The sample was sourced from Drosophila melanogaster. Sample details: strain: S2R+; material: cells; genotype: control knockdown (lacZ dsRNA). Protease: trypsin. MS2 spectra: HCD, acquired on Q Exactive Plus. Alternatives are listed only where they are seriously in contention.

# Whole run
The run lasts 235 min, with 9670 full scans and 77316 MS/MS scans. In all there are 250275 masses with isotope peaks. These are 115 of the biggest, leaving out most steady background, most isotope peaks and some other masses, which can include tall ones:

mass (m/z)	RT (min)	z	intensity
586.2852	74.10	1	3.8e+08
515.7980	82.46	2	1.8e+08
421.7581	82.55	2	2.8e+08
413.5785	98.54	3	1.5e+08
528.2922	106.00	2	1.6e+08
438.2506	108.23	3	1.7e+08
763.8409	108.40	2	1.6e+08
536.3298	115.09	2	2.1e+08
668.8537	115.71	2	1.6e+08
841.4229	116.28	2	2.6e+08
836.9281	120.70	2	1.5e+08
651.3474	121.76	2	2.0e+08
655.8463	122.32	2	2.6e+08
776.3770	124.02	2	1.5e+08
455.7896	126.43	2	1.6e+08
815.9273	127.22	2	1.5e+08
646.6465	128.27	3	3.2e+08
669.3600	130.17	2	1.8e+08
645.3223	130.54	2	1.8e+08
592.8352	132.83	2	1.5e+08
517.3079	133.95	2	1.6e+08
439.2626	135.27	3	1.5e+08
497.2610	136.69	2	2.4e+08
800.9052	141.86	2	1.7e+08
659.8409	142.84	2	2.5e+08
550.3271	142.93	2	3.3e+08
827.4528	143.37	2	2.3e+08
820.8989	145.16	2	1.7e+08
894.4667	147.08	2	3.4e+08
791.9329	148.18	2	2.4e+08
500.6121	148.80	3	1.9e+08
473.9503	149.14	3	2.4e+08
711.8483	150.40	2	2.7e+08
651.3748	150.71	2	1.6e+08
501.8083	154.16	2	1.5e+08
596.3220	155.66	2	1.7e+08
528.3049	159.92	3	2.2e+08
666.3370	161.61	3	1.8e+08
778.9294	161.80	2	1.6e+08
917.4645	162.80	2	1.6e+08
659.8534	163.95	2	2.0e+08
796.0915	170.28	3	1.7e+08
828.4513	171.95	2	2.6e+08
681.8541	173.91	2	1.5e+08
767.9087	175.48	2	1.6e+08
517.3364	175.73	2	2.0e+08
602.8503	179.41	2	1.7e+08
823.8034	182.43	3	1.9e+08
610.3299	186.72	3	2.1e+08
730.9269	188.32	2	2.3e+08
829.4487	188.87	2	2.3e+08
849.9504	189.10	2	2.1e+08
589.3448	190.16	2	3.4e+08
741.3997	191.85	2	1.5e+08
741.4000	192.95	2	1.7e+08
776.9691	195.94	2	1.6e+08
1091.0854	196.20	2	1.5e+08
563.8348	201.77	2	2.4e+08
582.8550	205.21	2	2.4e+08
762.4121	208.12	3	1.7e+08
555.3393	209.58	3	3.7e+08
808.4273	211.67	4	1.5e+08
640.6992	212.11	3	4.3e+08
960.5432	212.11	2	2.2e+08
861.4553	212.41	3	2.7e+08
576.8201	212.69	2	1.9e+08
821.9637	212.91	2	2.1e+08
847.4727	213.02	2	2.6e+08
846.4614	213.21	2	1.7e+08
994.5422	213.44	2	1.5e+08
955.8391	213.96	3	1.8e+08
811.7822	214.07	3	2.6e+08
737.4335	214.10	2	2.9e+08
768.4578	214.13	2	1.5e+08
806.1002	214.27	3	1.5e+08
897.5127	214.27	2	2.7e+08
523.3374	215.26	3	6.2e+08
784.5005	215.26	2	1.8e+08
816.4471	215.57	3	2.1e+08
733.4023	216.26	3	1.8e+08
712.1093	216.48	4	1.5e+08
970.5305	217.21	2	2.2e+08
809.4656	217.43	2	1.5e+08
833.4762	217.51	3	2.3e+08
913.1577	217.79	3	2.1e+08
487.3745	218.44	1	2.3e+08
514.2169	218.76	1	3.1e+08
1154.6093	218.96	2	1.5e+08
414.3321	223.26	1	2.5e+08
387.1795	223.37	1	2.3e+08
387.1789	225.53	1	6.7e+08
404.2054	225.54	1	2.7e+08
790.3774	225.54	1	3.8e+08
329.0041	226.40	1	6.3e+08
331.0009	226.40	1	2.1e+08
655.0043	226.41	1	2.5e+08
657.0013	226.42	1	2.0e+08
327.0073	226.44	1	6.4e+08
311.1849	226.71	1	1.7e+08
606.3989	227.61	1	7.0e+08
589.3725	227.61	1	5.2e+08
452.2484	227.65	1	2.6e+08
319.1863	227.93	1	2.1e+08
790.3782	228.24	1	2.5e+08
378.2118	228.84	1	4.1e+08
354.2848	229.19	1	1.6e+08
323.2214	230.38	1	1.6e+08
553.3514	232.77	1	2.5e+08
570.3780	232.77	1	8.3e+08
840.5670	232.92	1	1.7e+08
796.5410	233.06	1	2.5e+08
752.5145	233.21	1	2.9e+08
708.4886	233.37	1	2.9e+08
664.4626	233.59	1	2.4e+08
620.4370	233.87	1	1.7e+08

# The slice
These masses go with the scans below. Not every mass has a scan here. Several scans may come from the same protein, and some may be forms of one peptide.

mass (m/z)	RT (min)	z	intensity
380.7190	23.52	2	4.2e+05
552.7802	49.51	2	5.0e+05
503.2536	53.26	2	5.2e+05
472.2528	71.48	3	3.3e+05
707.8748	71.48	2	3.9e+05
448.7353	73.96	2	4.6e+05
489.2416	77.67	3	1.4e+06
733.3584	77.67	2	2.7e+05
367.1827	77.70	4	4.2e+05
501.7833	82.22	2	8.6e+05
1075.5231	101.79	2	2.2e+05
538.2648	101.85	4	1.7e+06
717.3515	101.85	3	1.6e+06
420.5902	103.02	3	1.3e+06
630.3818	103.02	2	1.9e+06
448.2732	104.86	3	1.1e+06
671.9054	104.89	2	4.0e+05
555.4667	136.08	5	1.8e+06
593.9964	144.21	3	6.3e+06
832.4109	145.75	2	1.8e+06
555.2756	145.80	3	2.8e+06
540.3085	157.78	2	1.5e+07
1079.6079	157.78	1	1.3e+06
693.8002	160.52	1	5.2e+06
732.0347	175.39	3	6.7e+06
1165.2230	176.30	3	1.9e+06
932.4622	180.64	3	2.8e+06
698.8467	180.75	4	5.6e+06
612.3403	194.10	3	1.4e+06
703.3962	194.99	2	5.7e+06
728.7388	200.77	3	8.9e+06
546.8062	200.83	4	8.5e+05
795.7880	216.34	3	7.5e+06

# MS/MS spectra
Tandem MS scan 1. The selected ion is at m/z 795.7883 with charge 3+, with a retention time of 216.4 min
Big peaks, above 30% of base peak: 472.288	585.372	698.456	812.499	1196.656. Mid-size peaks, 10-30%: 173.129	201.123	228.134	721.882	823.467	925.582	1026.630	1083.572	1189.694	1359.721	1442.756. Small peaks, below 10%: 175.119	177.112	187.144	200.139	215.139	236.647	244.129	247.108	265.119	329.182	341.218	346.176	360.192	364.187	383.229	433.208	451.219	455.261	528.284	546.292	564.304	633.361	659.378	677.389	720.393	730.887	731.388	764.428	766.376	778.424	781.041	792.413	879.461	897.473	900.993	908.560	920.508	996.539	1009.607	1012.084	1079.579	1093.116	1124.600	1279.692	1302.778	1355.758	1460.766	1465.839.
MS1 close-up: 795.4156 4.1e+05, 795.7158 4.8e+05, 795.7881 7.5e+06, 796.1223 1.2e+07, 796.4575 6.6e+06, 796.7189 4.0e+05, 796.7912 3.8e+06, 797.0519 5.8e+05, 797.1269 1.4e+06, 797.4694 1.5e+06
Annotation: 175.119 is y1+ +R; 472.288 is y4+ +PLS; 236.647 is y4++; 585.372 is y5+ +L; 698.456 is y6+ +I; 812.499 is y7+ +N; 925.582 is y8+ +I; 1026.630 is y9+ +T; 1189.694 is y10+ +Y; 1302.778 is y11+ +L; 1465.839 is y12+ +Y; 1093.116 is y18++; 201.123 is b2+ +SL; 364.187 is b3+ +Y; 451.219 is b4+ +S; 564.304 is b5+ +L; 677.389 is b6+ +L; 792.413 is b7+ +D; 920.508 is b8+ +K; 1083.572 is b9+ +Y; 1196.656 is b10+ +L; 1359.721 is b11+ +Y; 1460.766 is b12+ +T; 730.887 is b12++; 900.993 is b15++ +INI; 455.261 is y4-NH3+; 228.134 is y4-NH3++; 341.218 is y6-NH3++; 908.560 is y8-NH3+; 1009.607 is y9-NH3+; 346.176 is b3-H2O+; 433.208 is b4-H2O+; 546.292 is b5-H2O+; 659.378 is b6-H2O+; 1442.756 is b12-H2O+; 721.882 is b12-H2O++; 778.424 is b13-H2O++; 173.129 is a2+; 187.144 is internal TI-CO; 215.139 is internal TI; 244.129 is internal DK; 247.108 is internal YT-H2O; 265.119 is internal YT; 329.182 is internal TIN; 731.388 is b12++ 13C
Best match: SLYSLLDKYLYTINILPLSR
Est. probability: 99%
From: Midasin (Dmel\CG13185, A8DYB0)

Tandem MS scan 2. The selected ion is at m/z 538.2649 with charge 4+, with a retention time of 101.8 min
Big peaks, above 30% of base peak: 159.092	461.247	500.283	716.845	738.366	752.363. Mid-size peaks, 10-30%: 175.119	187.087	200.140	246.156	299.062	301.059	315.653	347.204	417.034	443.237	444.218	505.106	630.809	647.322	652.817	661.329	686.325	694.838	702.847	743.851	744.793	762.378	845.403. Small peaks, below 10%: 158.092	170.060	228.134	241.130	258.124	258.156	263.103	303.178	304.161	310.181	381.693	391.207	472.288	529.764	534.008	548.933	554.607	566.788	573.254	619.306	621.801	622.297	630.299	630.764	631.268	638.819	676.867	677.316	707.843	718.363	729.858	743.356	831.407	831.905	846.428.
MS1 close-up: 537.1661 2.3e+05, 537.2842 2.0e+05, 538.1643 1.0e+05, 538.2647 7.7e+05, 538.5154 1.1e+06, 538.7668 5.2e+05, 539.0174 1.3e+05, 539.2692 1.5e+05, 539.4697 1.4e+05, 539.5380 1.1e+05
Annotation: 175.119 is y1+ +R; 246.156 is y2+ +A; 347.204 is y3+ +T; 461.247 is y4+ +N; 647.322 is y5+ +W; 718.363 is y6+ +A; 846.428 is y7+ +Q; 630.809 is y10++ +ERE; 694.838 is y11++ +Q; 258.156 is b2+ +TR; 500.283 is b4+ +LE; 762.378 is b6+ +FD; 381.693 is b6++; 652.817 is b10++; 716.845 is b11++ +Q; 752.363 is b12++ +A; 845.403 is b13++ +W; 158.092 is y1-NH3+; 443.237 is y4-H2O+; 444.218 is y4-NH3+; 630.299 is y5-NH3+; 315.653 is y5-NH3++; 621.801 is y10-H2O++; 622.297 is y10-NH3++; 686.325 is y11-NH3++; 241.130 is b2-NH3+; 707.843 is b11-H2O++; 743.356 is b12-H2O++; 743.851 is b12-NH3++; 472.288 is a4+; 534.008 is precursor-NH3++++; 258.124 is internal AW; 263.103 is internal FD; 159.092 is W immonium
Best match: TRLEFDQEREQAWNTAR
Est. probability: 99%
From: Midasin (Dmel\CG13185, A8DYB0)

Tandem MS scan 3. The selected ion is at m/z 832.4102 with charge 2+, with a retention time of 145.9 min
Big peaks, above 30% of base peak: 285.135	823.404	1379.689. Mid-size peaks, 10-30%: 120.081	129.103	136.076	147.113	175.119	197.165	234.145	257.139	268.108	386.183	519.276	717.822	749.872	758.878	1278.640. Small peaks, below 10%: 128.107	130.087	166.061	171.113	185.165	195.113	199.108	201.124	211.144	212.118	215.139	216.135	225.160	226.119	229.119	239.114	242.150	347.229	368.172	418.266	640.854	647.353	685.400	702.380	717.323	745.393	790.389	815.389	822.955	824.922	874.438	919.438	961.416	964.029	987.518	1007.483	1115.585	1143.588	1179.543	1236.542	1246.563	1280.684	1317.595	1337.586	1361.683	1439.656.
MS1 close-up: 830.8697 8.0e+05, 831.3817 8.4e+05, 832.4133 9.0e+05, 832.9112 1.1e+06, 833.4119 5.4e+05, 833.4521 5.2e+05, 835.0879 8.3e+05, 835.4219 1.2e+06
Annotation: 147.113 is y1+ +K; 234.145 is y2+ +S; 347.229 is y3+ +L; 418.266 is y4+ +A; 745.393 is y6+ +C[Nethylmaleimide]V; 874.438 is y7+ +E; 987.518 is y8+ +L; 1115.585 is y9+ +Q; 1278.640 is y10+ +Y; 1379.689 is y11+ +T; 758.878 is y12++ +H; 285.135 is b2+ +FH; 386.183 is b3+ +T; 790.389 is b6+ +YQL; 919.438 is b7+ +E; 1246.563 is b9+ +C[Nethylmaleimide]V; 1317.595 is b10+ +A; 129.103 is y1-H2O+; 130.087 is y1-NH3+; 216.135 is y2-H2O+; 1361.683 is y11-H2O+; 749.872 is y12-H2O++; 368.172 is b3-H2O+; 257.139 is a2+; 823.404 is precursor-H2O++; 171.113 is internal VA; 201.124 is internal LS; 239.114 is internal HT; 242.150 is internal QL; 120.081 is F immonium; 136.076 is Y immonium
Best match: FHTYQLEC[Nethylmaleimide]VALSK
Est. probability: 99%
From: Midasin (Dmel\CG13185, A8DYB0)

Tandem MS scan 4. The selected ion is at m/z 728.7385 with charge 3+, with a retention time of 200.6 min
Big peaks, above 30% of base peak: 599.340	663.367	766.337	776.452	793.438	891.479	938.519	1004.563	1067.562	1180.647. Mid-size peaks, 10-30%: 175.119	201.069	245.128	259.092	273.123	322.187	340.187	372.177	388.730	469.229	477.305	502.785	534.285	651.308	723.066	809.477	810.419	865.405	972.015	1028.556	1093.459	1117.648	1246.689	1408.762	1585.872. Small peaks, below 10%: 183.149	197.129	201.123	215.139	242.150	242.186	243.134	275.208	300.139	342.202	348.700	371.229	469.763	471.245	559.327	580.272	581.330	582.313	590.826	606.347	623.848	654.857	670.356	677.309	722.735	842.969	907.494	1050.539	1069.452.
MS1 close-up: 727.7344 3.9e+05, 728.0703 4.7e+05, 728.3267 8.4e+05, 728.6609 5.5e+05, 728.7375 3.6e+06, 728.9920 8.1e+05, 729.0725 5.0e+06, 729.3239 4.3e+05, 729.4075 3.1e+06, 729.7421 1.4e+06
Annotation: 275.208 is y2+ +KK; 477.305 is y4+ +TT; 606.347 is y5+ +E; 663.367 is y6+ +G; 776.452 is y7+ +L; 388.730 is y7++; 891.479 is y8+ +D; 1004.563 is y9+ +L; 502.785 is y9++; 1117.648 is y10+ +L; 559.327 is y10++; 1246.689 is y11+ +E; 623.848 is y11++; 1585.872 is y14+ +PLE; 793.438 is y14++; 842.969 is y15++ +V; 907.494 is y16++ +E; 972.015 is y17++ +E; 1028.556 is y18++ +L; 242.186 is b2+ +KL; 371.229 is b3+ +E; 599.340 is b5+ +EV; 348.700 is b6++ +P; 809.477 is b7+ +L; 938.519 is b8+ +E; 469.763 is b8++; 1067.562 is b9+ +E; 534.285 is b9++; 1180.647 is b10+ +L; 590.826 is b10++; 1408.762 is b12+ +LD; 581.330 is b5-H2O+; 582.313 is b5-NH3+; 340.187 is b6-NH3++; 1050.539 is b9-NH3+; 722.735 is precursor-H2O+++; 723.066 is precursor-NH3+++; 197.129 is internal VP; 215.139 is internal LE-CO; 243.134 is internal LE; 259.092 is internal EE; 342.202 is internal LLD; 372.177 is internal LEE; 469.229 is internal PLEE; 471.245 is internal LEEV
Best match: KLEEVPLEELLDLGETTKK
Est. probability: 99%
From: Midasin (Dmel\CG13185, A8DYB0)
Likely co-fragmented peptide: TWKEVC[Nethylmaleimide]FAC[Nethylmaleimide]VDAEEFR [z=3] - 175.119 is y1+; 322.187 is y2+; 580.272 is y4+; 651.308 is y5+; 766.337 is y6+; 865.405 is y7+; 1093.459 is y8+

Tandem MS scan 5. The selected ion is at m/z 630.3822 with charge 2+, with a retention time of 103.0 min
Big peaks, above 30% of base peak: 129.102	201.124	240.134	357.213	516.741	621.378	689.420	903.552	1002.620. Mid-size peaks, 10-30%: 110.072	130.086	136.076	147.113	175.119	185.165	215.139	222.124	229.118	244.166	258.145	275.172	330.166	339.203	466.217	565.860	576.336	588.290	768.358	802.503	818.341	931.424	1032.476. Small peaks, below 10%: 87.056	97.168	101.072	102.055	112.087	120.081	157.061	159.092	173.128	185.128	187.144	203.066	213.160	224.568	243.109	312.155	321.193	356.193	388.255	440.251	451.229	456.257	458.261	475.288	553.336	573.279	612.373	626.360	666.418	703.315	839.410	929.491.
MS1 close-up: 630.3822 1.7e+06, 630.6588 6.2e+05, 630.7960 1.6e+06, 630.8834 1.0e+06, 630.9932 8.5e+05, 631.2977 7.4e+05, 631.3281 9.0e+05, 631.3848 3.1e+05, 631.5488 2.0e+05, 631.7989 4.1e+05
Annotation: 147.113 is y1+ +K; 275.172 is y3+ +GA; 388.255 is y4+ +I; 475.288 is y5+ +S; 576.336 is y6+ +T; 689.420 is y7+ +I; 802.503 is y8+ +L; 903.552 is y9+ +T; 1002.620 is y10+ +V; 565.860 is y11++ +K; 258.145 is b2+ +EK; 357.213 is b3+ +V; 458.261 is b4+ +T; 129.102 is y1-H2O+; 130.086 is y1-NH3+; 201.124 is y2-NH3+; 240.134 is b2-H2O+; 339.203 is b3-H2O+; 440.251 is b4-H2O+; 553.336 is b5-H2O+; 666.418 is b6-H2O+; 102.055 is a1+; 621.378 is precursor-H2O++; 187.144 is internal TL-CO; 215.139 is internal TL
Best match: EKVTLITSIGAK
Est. probability: 99%
From: Midasin (Dmel\CG13185, A8DYB0)
Likely co-fragmented peptide: DITLDDHFER [z=2] - 175.119 is y1+; 229.118 is b2+; 330.166 is b3+; 451.229 is y3+; 588.290 is y4+; 703.315 is y5+; 818.341 is y6+; 931.424 is y7+; 1032.476 is y8+

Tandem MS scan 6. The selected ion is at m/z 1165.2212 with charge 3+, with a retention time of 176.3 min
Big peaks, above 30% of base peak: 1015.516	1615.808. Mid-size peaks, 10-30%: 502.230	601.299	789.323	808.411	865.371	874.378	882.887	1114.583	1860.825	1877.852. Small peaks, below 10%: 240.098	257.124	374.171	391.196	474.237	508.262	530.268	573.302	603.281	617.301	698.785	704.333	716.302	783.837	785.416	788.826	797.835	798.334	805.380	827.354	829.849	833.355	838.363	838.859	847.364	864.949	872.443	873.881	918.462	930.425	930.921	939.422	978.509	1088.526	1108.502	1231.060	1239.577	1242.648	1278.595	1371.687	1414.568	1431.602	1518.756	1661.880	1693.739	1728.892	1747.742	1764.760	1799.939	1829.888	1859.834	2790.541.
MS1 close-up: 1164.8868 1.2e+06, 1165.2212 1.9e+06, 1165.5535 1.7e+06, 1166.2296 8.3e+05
Annotation: 530.268 is y5+; 617.301 is y6+ +S; 704.333 is y7+ +S; 805.380 is y8+ +T; 918.462 is y9+ +L; 1015.516 is y10+ +P; 508.262 is y10++; 1114.583 is y11+ +V; 1242.648 is y12+ +Q; 1371.687 is y13+ +E; 1518.756 is y14+ +F; 1615.808 is y15+ +P; 808.411 is y15++; 1728.892 is y16+ +L; 864.949 is y16++; 1799.939 is y17+ +A; 257.124 is b2+ +QQ; 1431.602 is b13+; 716.302 is b13++; 797.835 is b14++ +Y; 1693.739 is b15+ +V; 847.364 is b15++; 1764.760 is b16+ +A; 882.887 is b16++; 1877.852 is b17+ +L; 939.422 is b17++; 1239.577 is b22++; 240.098 is b2-NH3+; 827.354 is b8-NH3+; 1414.568 is b13-NH3+; 788.826 is b14-H2O++; 789.323 is b14-NH3++; 838.363 is b15-H2O++; 838.859 is b15-NH3++; 1747.742 is b16-NH3+; 873.881 is b16-H2O++; 874.378 is b16-NH3++; 1859.834 is b17-H2O+; 1860.825 is b17-NH3+; 930.425 is b17-H2O++; 930.921 is b17-NH3++; 1231.060 is b22-NH3++; 374.171 is internal PFE; 391.196 is internal QYV; 502.230 is internal PFEQ; 601.299 is internal PFEQV; 798.334 is b14++ 13C
Best match: QQESGDKADNTEQYVALPFEQVPLTSSPNSGR as its M+1 isotope
Est. probability: 99%
From: Midasin (Dmel\CG13185, A8DYB0)

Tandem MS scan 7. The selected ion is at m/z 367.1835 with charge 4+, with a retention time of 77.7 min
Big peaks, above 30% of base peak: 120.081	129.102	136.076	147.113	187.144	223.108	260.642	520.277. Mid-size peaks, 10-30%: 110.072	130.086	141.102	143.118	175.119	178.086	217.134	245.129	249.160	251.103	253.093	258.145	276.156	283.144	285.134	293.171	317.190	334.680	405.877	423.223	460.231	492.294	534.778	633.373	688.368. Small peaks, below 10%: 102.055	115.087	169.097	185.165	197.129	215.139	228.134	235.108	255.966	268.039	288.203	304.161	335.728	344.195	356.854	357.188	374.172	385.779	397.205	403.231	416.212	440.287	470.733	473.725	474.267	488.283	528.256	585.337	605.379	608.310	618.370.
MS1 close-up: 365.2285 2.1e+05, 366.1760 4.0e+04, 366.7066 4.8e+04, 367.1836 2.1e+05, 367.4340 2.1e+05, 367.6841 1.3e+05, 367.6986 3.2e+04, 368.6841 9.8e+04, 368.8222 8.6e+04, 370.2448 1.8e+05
Annotation: 147.113 is y1+ +K; 276.156 is y2+ +E; 423.223 is y3+ +F; 520.277 is y4+ +P; 260.642 is y4++; 688.368 is y6+ +PA; 534.778 is y9++ +HDK; 356.854 is y9+++; 608.310 is y10++ +F; 405.877 is y10+++; 460.231 is y11+++ +Y; 251.103 is b2+ +SY; 473.725 is b8++; 129.102 is y1-H2O+; 130.086 is y1-NH3+; 258.145 is y2-H2O+; 223.108 is a2+; 141.102 is internal PA-CO; 169.097 is internal PA; 217.134 is internal PF-CO; 245.129 is internal PF; 253.093 is internal HD; 285.134 is internal FH; 374.172 is internal PFE; 528.256 is internal FHDK; 102.055 is E immonium; 110.072 is H immonium; 120.081 is F immonium; 136.076 is Y immonium; 357.188 is y9+++ 13C
Best match: SYFHDKPAPFEK
Est. probability: 99%
From: Midasin (Dmel\CG13185, A8DYB0)

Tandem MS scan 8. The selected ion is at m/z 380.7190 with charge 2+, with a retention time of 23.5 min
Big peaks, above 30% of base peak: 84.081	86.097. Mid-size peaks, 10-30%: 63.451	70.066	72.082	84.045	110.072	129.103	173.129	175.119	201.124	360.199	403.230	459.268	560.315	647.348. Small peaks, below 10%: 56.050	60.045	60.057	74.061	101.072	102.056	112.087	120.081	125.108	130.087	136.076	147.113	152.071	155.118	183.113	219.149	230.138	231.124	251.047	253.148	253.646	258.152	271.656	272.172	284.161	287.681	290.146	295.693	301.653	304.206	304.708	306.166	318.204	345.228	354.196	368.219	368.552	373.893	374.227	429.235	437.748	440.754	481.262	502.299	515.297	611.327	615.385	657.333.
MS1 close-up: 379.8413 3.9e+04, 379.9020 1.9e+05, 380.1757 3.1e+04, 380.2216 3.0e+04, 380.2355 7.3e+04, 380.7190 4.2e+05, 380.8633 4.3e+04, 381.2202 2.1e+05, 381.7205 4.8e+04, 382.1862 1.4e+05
Annotation: 175.119 is y1+ +R; 360.199 is y3+ +AN; 459.268 is y4+ +V; 230.138 is y4++; 560.315 is y5+ +T; 647.348 is y6+ +S; 201.124 is b2+ +LS; 271.656 is y5-H2O++; 183.113 is b2-H2O+; 284.161 is b3-H2O+; 173.129 is a2+; 60.045 is S immonium; 72.082 is V immonium; 74.061 is T immonium; 86.097 is L/I immonium; 112.087 is R-NH3 immonium
Best match: LSTVANR
Est. probability: 98%
From: Midasin (Dmel\CG13185, A8DYB0)

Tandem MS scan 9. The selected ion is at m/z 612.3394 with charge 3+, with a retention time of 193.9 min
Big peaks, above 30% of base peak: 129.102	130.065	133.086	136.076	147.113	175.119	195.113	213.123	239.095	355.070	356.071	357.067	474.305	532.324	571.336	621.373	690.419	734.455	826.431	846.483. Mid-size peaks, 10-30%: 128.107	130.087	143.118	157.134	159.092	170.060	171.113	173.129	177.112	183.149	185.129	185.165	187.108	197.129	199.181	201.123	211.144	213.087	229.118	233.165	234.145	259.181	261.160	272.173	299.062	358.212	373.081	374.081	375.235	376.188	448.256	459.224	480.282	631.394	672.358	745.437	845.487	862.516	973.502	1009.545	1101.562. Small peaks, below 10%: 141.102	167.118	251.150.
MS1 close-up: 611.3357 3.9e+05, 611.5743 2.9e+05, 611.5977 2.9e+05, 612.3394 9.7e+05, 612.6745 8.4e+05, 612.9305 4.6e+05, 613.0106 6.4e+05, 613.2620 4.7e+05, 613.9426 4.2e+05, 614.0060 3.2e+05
Annotation: 175.119 is y1+ +R; 375.235 is y3+ +TV; 474.305 is y4+ +V; 621.373 is y5+ +F; 734.455 is y6+ +L; 862.516 is y7+ +Q; 672.358 is b6+; 826.431 is b8+ +PG; 973.502 is b9+ +F; 1101.562 is b10+ +Q; 358.212 is y3-NH3+; 845.487 is y7-NH3+
Best match: DSVKIEPGFQLFVTVR
Est. probability: 99%
From: Midasin (Dmel\CG13185, A8DYB0)

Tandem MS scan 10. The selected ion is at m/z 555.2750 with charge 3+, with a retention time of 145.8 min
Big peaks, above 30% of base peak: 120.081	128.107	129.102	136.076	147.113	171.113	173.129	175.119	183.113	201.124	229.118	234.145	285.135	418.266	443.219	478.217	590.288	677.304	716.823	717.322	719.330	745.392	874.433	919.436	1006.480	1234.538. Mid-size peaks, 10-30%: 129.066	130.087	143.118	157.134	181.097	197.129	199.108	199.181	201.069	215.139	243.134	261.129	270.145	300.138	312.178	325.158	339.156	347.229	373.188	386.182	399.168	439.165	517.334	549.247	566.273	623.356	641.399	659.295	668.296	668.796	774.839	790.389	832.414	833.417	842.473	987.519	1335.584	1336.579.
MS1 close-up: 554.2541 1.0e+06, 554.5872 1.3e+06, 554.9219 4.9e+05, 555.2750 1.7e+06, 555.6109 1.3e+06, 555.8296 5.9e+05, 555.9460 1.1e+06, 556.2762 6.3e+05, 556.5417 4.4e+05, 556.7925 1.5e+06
Same neutral mass as scan 3, at another charge and at about the same time. Recurring here: scan 3's b7+, y1+, y2+, y3+, y4+, y6+, y7+ and y8+.
Annotation: 147.113 is y1+ +K; 234.145 is y2+ +S; 347.229 is y3+ +L; 418.266 is y4+ +A; 517.334 is y5+ +V; 745.392 is y6+ +C[Nethylmaleimide]; 874.433 is y7+ +E; 987.519 is y8+ +L; 285.135 is b2+ +FH; 386.182 is b3+ +T; 549.247 is b4+ +Y; 677.304 is b5+ +Q; 339.156 is b5++; 790.389 is b6+ +L; 919.436 is b7+ +E; 659.295 is b10++ +C[Nethylmaleimide]VA; 129.102 is y1-H2O+; 130.087 is y1-NH3+; 201.124 is y4-NH3++; 143.118 is internal VA-CO; 171.113 is internal VA; 215.139 is internal LE-CO; 243.134 is internal LE; 399.168 is internal C[Nethylmaleimide]VA; 120.081 is F immonium; 136.076 is Y immonium
Best match: FHTYQLEC[Nethylmaleimide]VALSK
Est. probability: 99%
From: Midasin (Dmel\CG13185, A8DYB0)
Likely co-fragmented peptide: IDPTC[Nethylmaleimide]SSLEFMHR [z=3] - 175.119 is y1+; 229.118 is b2+; 312.178 is y2+; 443.219 is y3+; 590.288 is y4+; 719.330 is y5+; 832.414 is y6+; 1006.480 is y8+; 1234.538 is y9+; 1335.584 is y10+

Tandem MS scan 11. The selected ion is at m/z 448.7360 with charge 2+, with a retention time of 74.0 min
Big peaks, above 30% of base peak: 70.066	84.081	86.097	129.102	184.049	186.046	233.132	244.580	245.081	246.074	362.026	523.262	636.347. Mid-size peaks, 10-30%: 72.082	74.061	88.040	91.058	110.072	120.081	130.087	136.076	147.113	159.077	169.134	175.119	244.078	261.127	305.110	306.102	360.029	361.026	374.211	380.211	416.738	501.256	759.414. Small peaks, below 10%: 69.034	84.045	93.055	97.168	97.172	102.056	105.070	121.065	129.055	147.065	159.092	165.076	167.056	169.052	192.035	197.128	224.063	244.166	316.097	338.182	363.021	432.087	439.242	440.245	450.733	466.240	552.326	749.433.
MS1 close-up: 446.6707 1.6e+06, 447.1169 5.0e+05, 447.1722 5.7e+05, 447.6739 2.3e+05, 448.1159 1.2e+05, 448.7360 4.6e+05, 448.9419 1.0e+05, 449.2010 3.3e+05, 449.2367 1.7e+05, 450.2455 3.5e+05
Annotation: 175.119 is y1+ +R; 338.182 is y2+ +Y; 466.240 is y3+ +Q; 523.262 is y4+ +G; 636.347 is y5+ +L; 749.433 is y6+ +L; 261.127 is b2+ +M[Oxidation]L; 374.211 is b3+ +L; 197.128 is b2-CH4SO+; 233.132 is a2+; 416.738 is precursor-CH4SO++; 84.045 is Q-NH3 immonium; 86.097 is L/I immonium; 136.076 is Y immonium
Best match: M[Oxidation]LLGQYR
Est. probability: 99%
From: Midasin (Dmel\CG13185, A8DYB0)

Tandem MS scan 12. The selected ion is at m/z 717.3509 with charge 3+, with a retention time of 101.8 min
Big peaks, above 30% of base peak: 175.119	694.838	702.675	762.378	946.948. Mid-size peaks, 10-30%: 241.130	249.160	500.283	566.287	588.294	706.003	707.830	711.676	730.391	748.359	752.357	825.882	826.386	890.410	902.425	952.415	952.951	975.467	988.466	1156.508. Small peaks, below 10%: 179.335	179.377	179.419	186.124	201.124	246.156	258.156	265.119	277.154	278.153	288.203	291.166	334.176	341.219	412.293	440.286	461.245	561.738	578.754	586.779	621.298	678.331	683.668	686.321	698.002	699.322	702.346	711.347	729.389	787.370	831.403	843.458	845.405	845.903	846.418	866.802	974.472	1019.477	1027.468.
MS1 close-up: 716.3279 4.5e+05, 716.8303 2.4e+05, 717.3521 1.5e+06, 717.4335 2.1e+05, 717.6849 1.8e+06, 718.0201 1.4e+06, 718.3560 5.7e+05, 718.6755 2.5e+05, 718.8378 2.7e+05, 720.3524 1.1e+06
Same neutral mass as scan 2, at another charge and at about the same time. Recurring here: scan 2's b6+, b12++, b13++, y1+, y2+, y4+, y7+ and y11++.
Annotation: 175.119 is y1+ +R; 246.156 is y2+ +A; 461.245 is y4+ +NT; 846.418 is y7+ +QAW; 975.467 is y8+ +E; 566.287 is y9++ +R; 694.838 is y11++ +QE; 825.882 is y13++ +FD; 890.410 is y14++ +E; 946.948 is y15++ +L; 683.668 is y16+++ +R; 258.156 is b2+ +TR; 186.124 is b3++ +L; 500.283 is b4+ +E; 762.378 is b6+ +FD; 1019.477 is b8+ +QE; 588.294 is b9++ +R; 752.357 is b12++ +EQA; 845.405 is b13++ +W; 902.425 is b14++ +N; 952.951 is b15++ +T; 988.466 is b16++ +A; 686.321 is y11-NH3++; 241.130 is b2-NH3+; 711.347 is precursor-H2O+++; 711.676 is precursor-NH3+++; 826.386 is y13++ 13C; 845.903 is b13++ 13C
Best match: TRLEFDQEREQAWNTAR
Est. probability: 99%
From: Midasin (Dmel\CG13185, A8DYB0)

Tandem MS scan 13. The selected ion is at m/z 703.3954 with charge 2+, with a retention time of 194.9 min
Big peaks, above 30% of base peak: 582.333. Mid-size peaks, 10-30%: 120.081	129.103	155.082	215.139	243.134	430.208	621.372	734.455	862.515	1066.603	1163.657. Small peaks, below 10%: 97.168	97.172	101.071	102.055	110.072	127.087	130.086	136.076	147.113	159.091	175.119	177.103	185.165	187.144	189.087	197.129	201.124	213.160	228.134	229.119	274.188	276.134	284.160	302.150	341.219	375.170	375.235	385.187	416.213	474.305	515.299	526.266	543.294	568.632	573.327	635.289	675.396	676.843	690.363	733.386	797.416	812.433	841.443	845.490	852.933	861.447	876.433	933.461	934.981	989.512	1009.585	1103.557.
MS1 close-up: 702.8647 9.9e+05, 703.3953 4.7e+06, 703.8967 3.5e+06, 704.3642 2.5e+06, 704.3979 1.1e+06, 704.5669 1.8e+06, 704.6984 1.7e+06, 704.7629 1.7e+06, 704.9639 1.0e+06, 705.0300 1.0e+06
Compared with scan 9, this peptide measures about 429.22 Da lighter. The peaks in common include that scan's y1+, y3+, y4+, y5+, y6+ and y7+. Shifted by that mass: scan 9's b6+ to 243.134 (b2+ here).
Annotation: 175.119 is y1+ +R; 274.188 is y2+ +V; 375.235 is y3+ +T; 474.305 is y4+ +V; 621.372 is y5+ +F; 734.455 is y6+ +L; 862.515 is y7+ +Q; 1009.585 is y8+ +F; 1066.603 is y9+ +G; 1163.657 is y10+ +P; 582.333 is y10++; 243.134 is b2+ +IE; 845.490 is y7-NH3+; 573.327 is y10-H2O++; 526.266 is b5-H2O+; 215.139 is a2+; 127.087 is internal PG-CO; 155.082 is internal PG; 201.124 is internal VT; 276.134 is internal FQ; 302.150 is internal PGF; 430.208 is internal PGFQ; 543.294 is internal PGFQL; 690.363 is internal PGFQLF; 101.071 is Q immonium; 102.055 is E immonium; 120.081 is F immonium
Best match: IEPGFQLFVTVR
Est. probability: 99%
From: Midasin (Dmel\CG13185, A8DYB0)
Likely co-fragmented peptide: STINILQM[Oxidation]IC[Nethylmaleimide]K [z=2] - 147.113 is y1+; 189.087 is b2+; 375.170 is y2+; 416.213 is b4+; 635.289 is y4+; 876.433 is y6+; 989.512 is y7+; 1103.557 is y8+

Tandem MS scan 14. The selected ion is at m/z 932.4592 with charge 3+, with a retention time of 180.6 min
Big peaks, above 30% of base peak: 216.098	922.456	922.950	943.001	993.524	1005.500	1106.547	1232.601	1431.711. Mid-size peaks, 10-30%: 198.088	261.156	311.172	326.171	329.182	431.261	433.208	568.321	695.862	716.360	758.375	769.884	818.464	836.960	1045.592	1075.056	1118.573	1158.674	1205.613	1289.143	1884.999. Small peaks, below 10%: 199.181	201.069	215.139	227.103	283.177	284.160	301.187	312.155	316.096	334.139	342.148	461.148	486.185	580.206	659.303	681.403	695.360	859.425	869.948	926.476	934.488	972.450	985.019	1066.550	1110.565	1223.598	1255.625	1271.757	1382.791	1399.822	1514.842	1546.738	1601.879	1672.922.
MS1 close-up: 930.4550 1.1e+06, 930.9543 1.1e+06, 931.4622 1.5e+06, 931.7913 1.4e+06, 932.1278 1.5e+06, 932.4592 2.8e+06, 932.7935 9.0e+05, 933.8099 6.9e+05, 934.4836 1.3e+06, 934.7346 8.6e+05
Annotation: 261.156 is y2+ +NK; 431.261 is y4+ +GI; 568.321 is y5+ +H; 681.403 is y6+ +L; 818.464 is y7+ +H; 1045.592 is y9+ +NL; 1158.674 is y10+ +L; 1271.757 is y11+ +L; 1399.822 is y12+ +Q; 1514.842 is y13+ +D; 1601.879 is y14+ +S; 1672.922 is y15+ +A; 836.960 is y15++; 1884.999 is y17+ +PD; 943.001 is y17++; 993.524 is y18++ +T; 1075.056 is y19++ +Y; 1118.573 is y20++ +S; 1232.601 is y21++ +C[Nethylmaleimide]; 1289.143 is y22++ +L; 216.098 is b2+ +NT; 329.182 is b3+ +L; 1382.791 is y12-NH3+; 934.488 is y17-NH3++; 985.019 is y18-NH3++; 1066.550 is y19-NH3++; 1223.598 is y21-H2O++; 198.088 is b2-H2O+; 311.172 is b3-H2O+; 312.155 is b3-NH3+; 301.187 is a3+; 215.139 is internal TL; 316.096 is internal C[Nethylmaleimide]S; 342.148 is internal LC[Nethylmaleimide]; 486.185 is internal PDASD; 580.206 is internal C[Nethylmaleimide]SYT
Best match: NTLC[Nethylmaleimide]SYTPDASDQLLNLHLHGINK as its M+3 isotope
Est. probability: 99%
From: Midasin (Dmel\CG13185, A8DYB0)

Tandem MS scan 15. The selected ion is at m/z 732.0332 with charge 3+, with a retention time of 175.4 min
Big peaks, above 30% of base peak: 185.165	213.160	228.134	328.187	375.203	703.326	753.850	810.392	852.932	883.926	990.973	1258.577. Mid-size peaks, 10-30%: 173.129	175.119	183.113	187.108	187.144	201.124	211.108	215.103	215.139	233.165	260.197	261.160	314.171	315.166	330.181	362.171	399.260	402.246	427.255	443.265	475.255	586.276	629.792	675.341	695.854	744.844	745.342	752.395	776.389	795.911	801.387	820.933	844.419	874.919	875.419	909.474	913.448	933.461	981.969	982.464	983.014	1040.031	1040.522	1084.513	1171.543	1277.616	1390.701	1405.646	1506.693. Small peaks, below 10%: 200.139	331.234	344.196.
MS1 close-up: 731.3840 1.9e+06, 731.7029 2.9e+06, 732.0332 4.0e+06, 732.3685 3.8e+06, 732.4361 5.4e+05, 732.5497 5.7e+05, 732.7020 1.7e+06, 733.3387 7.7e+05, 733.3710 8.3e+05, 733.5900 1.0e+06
Annotation: 175.119 is y1+ +R; 402.246 is y3+ +NL; 675.341 is y6+ +SAD; 776.389 is y7+ +T; 913.448 is y8+ +H; 1084.513 is y10+ +GN; 1171.543 is y11+ +S; 586.276 is y11++; 1258.577 is y12+ +S; 629.792 is y12++; 1405.646 is y13+ +F; 703.326 is y13++; 1506.693 is y14+ +T; 753.850 is y14++; 810.392 is y15++ +L; 883.926 is y16++ +F; 933.461 is y17++ +V; 990.973 is y18++ +D; 213.160 is b2+ +IV; 328.187 is b3+ +D; 427.255 is b4+ +V; 744.844 is y14-H2O++; 745.342 is y14-NH3++; 801.387 is y15-H2O++; 874.919 is y16-H2O++; 875.419 is y16-NH3++; 981.969 is y18-H2O++; 982.464 is y18-NH3++; 185.165 is a2+; 399.260 is a4+; 187.108 is internal VD-CO; 187.144 is internal LT-CO; 200.139 is internal NL-CO; 215.103 is internal VD; 215.139 is internal LT; 228.134 is internal NL; 233.165 is internal FL-CO; 261.160 is internal FL; 314.171 is internal VDV; 362.171 is internal DVF; 475.255 is internal DVFL
Best match: IVDVFLTFSSGNHTSADNLR as its M+1 isotope
Est. probability: 90%
From: Midasin (Dmel\CG13185, A8DYB0)

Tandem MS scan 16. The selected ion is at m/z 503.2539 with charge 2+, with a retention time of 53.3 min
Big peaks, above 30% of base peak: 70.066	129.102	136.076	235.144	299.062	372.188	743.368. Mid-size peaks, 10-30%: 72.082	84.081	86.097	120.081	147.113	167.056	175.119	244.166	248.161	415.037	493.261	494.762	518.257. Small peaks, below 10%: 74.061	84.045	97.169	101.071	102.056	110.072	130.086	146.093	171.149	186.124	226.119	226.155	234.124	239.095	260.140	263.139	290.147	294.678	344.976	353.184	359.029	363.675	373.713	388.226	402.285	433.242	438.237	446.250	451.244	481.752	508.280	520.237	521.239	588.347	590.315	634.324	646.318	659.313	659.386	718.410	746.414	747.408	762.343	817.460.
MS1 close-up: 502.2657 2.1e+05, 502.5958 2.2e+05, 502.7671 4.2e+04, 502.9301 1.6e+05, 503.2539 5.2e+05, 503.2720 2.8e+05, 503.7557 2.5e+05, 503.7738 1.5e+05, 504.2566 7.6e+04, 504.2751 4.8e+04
Annotation: 175.119 is y1+ +R; 518.257 is y4+ +DVE; 646.318 is y5+ +Q; 743.368 is y6+ +P; 372.188 is y6++; 263.139 is b2+ +YV; 363.675 is y6-NH3++; 235.144 is a2+; 226.119 is internal PQ; 70.066 is P immonium; 72.082 is V immonium; 84.045 is E-H2O immonium; 101.071 is Q immonium; 102.056 is E immonium; 136.076 is Y immonium
Best match: YVPQDVER
Est. probability: 50%
Other candidates: something else 50%
From: Midasin (Dmel\CG13185, A8DYB0), if the peptide is right

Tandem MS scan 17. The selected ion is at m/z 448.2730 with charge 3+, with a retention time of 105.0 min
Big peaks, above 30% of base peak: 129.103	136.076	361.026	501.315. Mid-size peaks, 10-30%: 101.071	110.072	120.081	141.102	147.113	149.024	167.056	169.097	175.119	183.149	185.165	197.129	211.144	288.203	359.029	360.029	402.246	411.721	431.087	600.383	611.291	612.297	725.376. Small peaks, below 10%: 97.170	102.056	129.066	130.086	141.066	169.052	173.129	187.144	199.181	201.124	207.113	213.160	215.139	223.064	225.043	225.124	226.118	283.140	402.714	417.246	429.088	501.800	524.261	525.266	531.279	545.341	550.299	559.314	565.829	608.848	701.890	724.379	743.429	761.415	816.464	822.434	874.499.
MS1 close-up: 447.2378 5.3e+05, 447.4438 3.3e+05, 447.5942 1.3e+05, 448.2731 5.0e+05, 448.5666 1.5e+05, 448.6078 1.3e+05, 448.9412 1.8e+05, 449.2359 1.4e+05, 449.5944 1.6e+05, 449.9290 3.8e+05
Annotation: 175.119 is y1+ +R; 288.203 is y2+ +L; 402.246 is y3+ +N; 501.315 is y4+ +V; 600.383 is y5+ +V; 565.829 is y10++; 213.160 is b2+ +IV; 743.429 is b7+; 185.165 is a2+
Best match: IVKVDSTVVNLR
Est. probability: 99%
From: Midasin (Dmel\CG13185, A8DYB0)

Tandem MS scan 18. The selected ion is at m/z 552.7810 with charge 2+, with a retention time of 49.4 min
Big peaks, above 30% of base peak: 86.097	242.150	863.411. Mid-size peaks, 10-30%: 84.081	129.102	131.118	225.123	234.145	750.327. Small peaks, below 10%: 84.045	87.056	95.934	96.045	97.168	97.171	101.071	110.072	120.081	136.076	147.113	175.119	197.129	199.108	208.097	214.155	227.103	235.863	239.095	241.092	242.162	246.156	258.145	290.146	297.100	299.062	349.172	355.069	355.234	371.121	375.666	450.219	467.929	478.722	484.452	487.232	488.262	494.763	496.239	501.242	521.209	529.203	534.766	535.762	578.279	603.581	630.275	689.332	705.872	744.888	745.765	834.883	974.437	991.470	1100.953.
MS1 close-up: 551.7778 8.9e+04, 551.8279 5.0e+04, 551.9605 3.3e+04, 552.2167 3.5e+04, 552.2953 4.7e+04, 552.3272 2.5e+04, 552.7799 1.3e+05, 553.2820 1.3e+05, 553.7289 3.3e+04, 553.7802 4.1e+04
Annotation: 147.113 is y1+ +K; 234.145 is y2+ +S; 349.172 is y3+ +D; 450.219 is y4+ +T; 578.279 is y5+ +Q; 750.327 is y7+ +GD; 375.666 is y7++; 863.411 is y8+ +L; 991.470 is y9+ +Q; 496.239 is y9++; 242.150 is b2+ +IQ; 355.234 is b3+ +L; 129.102 is y1-H2O+; 974.437 is y9-NH3+; 487.232 is y9-H2O++; 225.123 is b2-NH3+; 214.155 is a2+; 84.045 is Q-NH3 immonium; 84.081 is K-NH3 immonium; 86.097 is L/I immonium; 101.071 is Q immonium
Best match: IQLGDQTDSK
Est. probability: 99%
From: Midasin (Dmel\CG13185, A8DYB0)

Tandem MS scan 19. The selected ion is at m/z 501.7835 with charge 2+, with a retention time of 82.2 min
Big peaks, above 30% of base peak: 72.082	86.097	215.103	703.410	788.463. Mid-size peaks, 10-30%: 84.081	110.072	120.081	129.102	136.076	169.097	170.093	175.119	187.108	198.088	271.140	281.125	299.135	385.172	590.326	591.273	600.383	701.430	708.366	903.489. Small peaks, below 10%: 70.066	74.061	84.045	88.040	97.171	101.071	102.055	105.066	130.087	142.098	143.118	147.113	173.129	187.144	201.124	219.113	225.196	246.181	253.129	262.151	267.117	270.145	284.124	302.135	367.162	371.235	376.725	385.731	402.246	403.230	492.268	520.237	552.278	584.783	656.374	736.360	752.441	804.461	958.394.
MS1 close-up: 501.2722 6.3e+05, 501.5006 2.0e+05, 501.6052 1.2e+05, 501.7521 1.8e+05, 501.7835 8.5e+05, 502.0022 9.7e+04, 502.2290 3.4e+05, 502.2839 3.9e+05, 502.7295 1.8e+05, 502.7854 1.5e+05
Compared with scan 17, the neutral mass is about 340.24 Da lighter. Recurring here: scan 17's y1+, y3+ and y5+.
Annotation: 175.119 is y1+ +R; 402.246 is y3+ +NL; 600.383 is y5+ +VV; 701.430 is y6+ +T; 788.463 is y7+ +S; 903.489 is y8+ +D; 215.103 is b2+ +VD; 302.135 is b3+ +S; 385.731 is y7-H2O++; 284.124 is b3-H2O+; 385.172 is b4-H2O+; 187.108 is a2+; 173.129 is internal TV-CO; 201.124 is internal TV; 72.082 is V immonium; 74.061 is T immonium; 86.097 is L/I immonium; 88.040 is D immonium
Best match: VDSTVVNLR
Est. probability: 99%
From: Midasin (Dmel\CG13185, A8DYB0)

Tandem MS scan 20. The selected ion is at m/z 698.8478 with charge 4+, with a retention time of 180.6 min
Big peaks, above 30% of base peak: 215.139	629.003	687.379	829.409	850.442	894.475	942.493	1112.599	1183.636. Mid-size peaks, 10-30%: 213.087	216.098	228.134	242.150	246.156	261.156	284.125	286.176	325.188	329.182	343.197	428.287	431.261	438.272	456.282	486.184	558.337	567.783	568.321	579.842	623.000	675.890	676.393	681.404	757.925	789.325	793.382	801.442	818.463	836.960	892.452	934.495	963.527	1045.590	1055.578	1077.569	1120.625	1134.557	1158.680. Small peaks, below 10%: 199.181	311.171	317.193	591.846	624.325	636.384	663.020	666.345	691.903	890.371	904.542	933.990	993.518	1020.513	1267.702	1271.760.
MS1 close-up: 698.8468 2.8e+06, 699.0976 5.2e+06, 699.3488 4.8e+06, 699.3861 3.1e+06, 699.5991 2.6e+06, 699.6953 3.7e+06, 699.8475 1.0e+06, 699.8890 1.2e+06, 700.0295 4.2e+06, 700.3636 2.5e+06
Annotation: 261.156 is y2+ +NK; 431.261 is y4+ +GI; 568.321 is y5+ +H; 681.404 is y6+ +L; 818.463 is y7+ +H; 1045.590 is y9+ +NL; 1158.680 is y10+ +L; 579.842 is y10++; 1271.760 is y11+ +L; 636.384 is y11++; 757.925 is y13++ +DQ; 801.442 is y14++ +S; 836.960 is y15++ +A; 894.475 is y16++ +D; 629.003 is y17+++ +P; 993.518 is y18++ +T; 216.098 is b2+ +NT; 329.182 is b3+ +L; 691.903 is y12-NH3++; 933.990 is y17-H2O++; 934.495 is y17-NH3++; 311.171 is b3-H2O+; 789.325 is b6-H2O+; 890.371 is b7-H2O+; 284.125 is internal PDA; 486.184 is internal PDASD
Best match: NTLC[Nethylmaleimide]SYTPDASDQLLNLHLHGINK
Est. probability: 99%
From: Midasin (Dmel\CG13185, A8DYB0)
Likely co-fragmented peptide: TIAGIIYENYLK [z=2] - 215.139 is b2+; 286.176 is b3+; 343.197 is b4+; 456.282 is b5+; 666.345 is y5+; 829.409 is y6+; 942.493 is y7+; 1055.578 is y8+; 1112.599 is y9+; 1183.636 is y10+

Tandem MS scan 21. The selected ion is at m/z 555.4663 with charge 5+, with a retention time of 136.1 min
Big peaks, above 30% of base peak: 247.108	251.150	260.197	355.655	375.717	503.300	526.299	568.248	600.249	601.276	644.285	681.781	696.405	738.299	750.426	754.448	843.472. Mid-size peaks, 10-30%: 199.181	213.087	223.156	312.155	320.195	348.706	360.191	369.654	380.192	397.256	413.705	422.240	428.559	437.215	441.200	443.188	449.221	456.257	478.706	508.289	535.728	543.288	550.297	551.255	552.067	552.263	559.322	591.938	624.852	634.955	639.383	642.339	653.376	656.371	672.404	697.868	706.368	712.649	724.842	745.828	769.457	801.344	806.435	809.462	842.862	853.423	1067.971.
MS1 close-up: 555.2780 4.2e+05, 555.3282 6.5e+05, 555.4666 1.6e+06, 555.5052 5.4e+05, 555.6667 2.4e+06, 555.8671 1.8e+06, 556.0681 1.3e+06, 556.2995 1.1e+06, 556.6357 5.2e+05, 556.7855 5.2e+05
Annotation: 260.197 is y2+ +IK; 397.256 is y3+ +H; 526.299 is y4+ +E; 639.383 is y5+ +L; 320.195 is y5++; 696.405 is y6+ +G; 348.706 is y6++; 843.472 is y7+ +F; 422.240 is y7++; 642.339 is y11++; 428.559 is y11+++; 738.299 is b5+; 369.654 is b5++; 443.188 is b6++ +F; 478.706 is b7++ +A; 535.728 is b8++ +N; 600.249 is b9++ +E; 681.781 is b10++ +Y; 745.828 is b11++ +K; 568.248 is b13+++ +PD; 601.276 is b14+++ +V; 644.285 is b15+++ +E; 1067.971 is b17++ +FG; 508.289 is y4-H2O+; 697.868 is y12-NH3++; 842.862 is b13-H2O++; 552.067 is precursor-NH3^5; 213.087 is internal PD; 223.156 is internal HI-CO; 251.150 is internal HI; 312.155 is internal PDV; 380.192 is internal LEH; 437.215 is internal GLEH; 441.200 is internal PDVE; 552.263 is precursor-NH3^5 13C
Best match: SRC[Nethylmaleimide]EHFANEYKPDVEFGLEHIK
Est. probability: 99%
From: Midasin (Dmel\CG13185, A8DYB0)

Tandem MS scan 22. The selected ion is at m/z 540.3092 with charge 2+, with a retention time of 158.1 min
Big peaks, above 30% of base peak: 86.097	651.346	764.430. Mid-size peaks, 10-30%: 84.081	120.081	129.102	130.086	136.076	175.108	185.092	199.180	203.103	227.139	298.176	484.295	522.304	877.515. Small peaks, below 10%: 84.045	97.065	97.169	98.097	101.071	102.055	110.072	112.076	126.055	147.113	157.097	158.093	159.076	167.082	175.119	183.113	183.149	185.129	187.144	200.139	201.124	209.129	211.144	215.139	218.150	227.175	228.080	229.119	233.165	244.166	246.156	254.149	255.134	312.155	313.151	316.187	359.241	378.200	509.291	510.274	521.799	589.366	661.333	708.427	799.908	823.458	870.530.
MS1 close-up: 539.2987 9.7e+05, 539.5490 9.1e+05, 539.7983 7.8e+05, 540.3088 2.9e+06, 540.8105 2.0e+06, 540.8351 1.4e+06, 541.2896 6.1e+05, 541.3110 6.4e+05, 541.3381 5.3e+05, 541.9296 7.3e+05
Annotation: 175.119 is y1+ +R; 246.156 is y2+ +A; 359.241 is y3+ +L; 522.304 is y4+ +Y; 651.346 is y5+ +E; 764.430 is y6+ +I; 877.515 is y7+ +L; 203.103 is b2+ +TT; 316.187 is b3+ +L; 158.093 is y1-NH3+; 185.092 is b2-H2O+; 298.176 is b3-H2O+; 175.108 is a2+; 185.129 is internal LA; 187.144 is internal TL-CO; 199.180 is internal LI-CO; 215.139 is internal TL; 227.175 is internal LI; 84.045 is E-H2O immonium; 86.097 is L/I immonium; 102.055 is E immonium; 136.076 is Y immonium
Best match: TTLIEYLAR
Est. probability: 99%
From: Midasin (Dmel\CG13185, A8DYB0)

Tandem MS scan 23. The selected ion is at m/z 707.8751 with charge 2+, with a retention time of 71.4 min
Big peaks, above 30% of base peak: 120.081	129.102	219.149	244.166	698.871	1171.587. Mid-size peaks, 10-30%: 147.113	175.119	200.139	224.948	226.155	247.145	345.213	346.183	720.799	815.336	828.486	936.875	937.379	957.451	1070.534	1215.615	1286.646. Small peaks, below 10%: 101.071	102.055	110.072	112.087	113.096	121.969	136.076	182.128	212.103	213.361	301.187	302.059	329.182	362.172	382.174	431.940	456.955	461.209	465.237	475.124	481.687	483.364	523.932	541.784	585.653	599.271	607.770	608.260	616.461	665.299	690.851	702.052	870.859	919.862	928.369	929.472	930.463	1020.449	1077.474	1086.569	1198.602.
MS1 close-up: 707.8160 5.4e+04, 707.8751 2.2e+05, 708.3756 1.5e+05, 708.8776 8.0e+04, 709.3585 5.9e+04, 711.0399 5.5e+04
Annotation: 147.113 is y1+ +K; 244.166 is y2+ +P; 345.213 is y3+ +T; 828.486 is y7+; 1086.569 is y9+ +EE; 1215.615 is y10+ +E; 1286.646 is y11+ +A; 200.139 is b2+ +KA; 329.182 is b3+ +E; 957.451 is b8+; 1070.534 is b9+ +L; 1171.587 is b10+ +T; 129.102 is y1-H2O+; 226.155 is y2-H2O+; 182.128 is b2-H2O+; 301.187 is a3+; 698.871 is precursor-H2O++; 101.071 is Q immonium; 102.055 is E immonium
Best match: KAEEEEQLLTPK
Est. probability: 99%
From: Midasin (Dmel\CG13185, A8DYB0)

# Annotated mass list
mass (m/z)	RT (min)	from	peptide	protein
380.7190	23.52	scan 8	LSTVANR	Midasin (A8DYB0)
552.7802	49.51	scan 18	IQLGDQTDSK	Midasin (A8DYB0)
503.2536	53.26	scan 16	YVPQDVER (uncertain)	Midasin (A8DYB0), if the peptide is right
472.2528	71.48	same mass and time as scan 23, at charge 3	KAEEEEQLLTPK	Midasin (A8DYB0)
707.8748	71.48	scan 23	KAEEEEQLLTPK	Midasin (A8DYB0)
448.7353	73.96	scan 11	M[Oxidation]LLGQYR	Midasin (A8DYB0)
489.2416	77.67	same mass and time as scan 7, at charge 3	SYFHDKPAPFEK	Midasin (A8DYB0)
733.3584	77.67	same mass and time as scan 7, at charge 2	SYFHDKPAPFEK	Midasin (A8DYB0)
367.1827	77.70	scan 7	SYFHDKPAPFEK	Midasin (A8DYB0)
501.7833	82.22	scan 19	VDSTVVNLR	Midasin (A8DYB0)
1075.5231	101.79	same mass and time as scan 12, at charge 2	TRLEFDQEREQAWNTAR	Midasin (A8DYB0)
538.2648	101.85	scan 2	TRLEFDQEREQAWNTAR	Midasin (A8DYB0)
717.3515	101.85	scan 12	TRLEFDQEREQAWNTAR	Midasin (A8DYB0)
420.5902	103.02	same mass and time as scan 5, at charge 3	EKVTLITSIGAK	Midasin (A8DYB0)
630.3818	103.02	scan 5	EKVTLITSIGAK	Midasin (A8DYB0)
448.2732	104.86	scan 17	IVKVDSTVVNLR	Midasin (A8DYB0)
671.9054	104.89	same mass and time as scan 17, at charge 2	IVKVDSTVVNLR	Midasin (A8DYB0)
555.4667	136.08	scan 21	SRC[Nethylmaleimide]EHFANEYKPDVEFGLEHIK	Midasin (A8DYB0)
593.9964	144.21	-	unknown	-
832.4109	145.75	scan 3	FHTYQLEC[Nethylmaleimide]VALSK	Midasin (A8DYB0)
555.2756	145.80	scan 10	FHTYQLEC[Nethylmaleimide]VALSK	Midasin (A8DYB0)
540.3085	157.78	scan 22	TTLIEYLAR	Midasin (A8DYB0)
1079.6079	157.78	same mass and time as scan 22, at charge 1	TTLIEYLAR	Midasin (A8DYB0)
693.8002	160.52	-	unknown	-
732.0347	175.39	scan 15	IVDVFLTFSSGNHTSADNLR as its M+1 isotope	Midasin (A8DYB0)
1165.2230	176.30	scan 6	QQESGDKADNTEQYVALPFEQVPLTSSPNSGR as its M+1 isotope	Midasin (A8DYB0)
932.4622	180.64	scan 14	NTLC[Nethylmaleimide]SYTPDASDQLLNLHLHGINK as its M+3 isotope	Midasin (A8DYB0)
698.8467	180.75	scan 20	NTLC[Nethylmaleimide]SYTPDASDQLLNLHLHGINK	Midasin (A8DYB0)
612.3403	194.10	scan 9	DSVKIEPGFQLFVTVR	Midasin (A8DYB0)
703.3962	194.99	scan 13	IEPGFQLFVTVR	Midasin (A8DYB0)
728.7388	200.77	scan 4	KLEEVPLEELLDLGETTKK	Midasin (A8DYB0)
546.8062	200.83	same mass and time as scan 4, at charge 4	KLEEVPLEELLDLGETTKK	Midasin (A8DYB0)
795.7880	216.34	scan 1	SLYSLLDKYLYTINILPLSR	Midasin (A8DYB0)

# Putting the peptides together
- Scans 1, 2, 3, 4, 5, 6, 7, 8, 9, 10, 11, 12, 13, 14, 15, 17, 18, 19, 20, 21, 22 and 23: 19 peptides of Midasin (Dmel\CG13185, A8DYB0). These scans cover residues 91-103, 117-128, 222-262, 293-304, 327-335, 356-367, 378-396, 402-418, 475-490, 502-521, 535-593, 639-650 and 656-677 of its 5526 residues. Scan 16 may belong here too.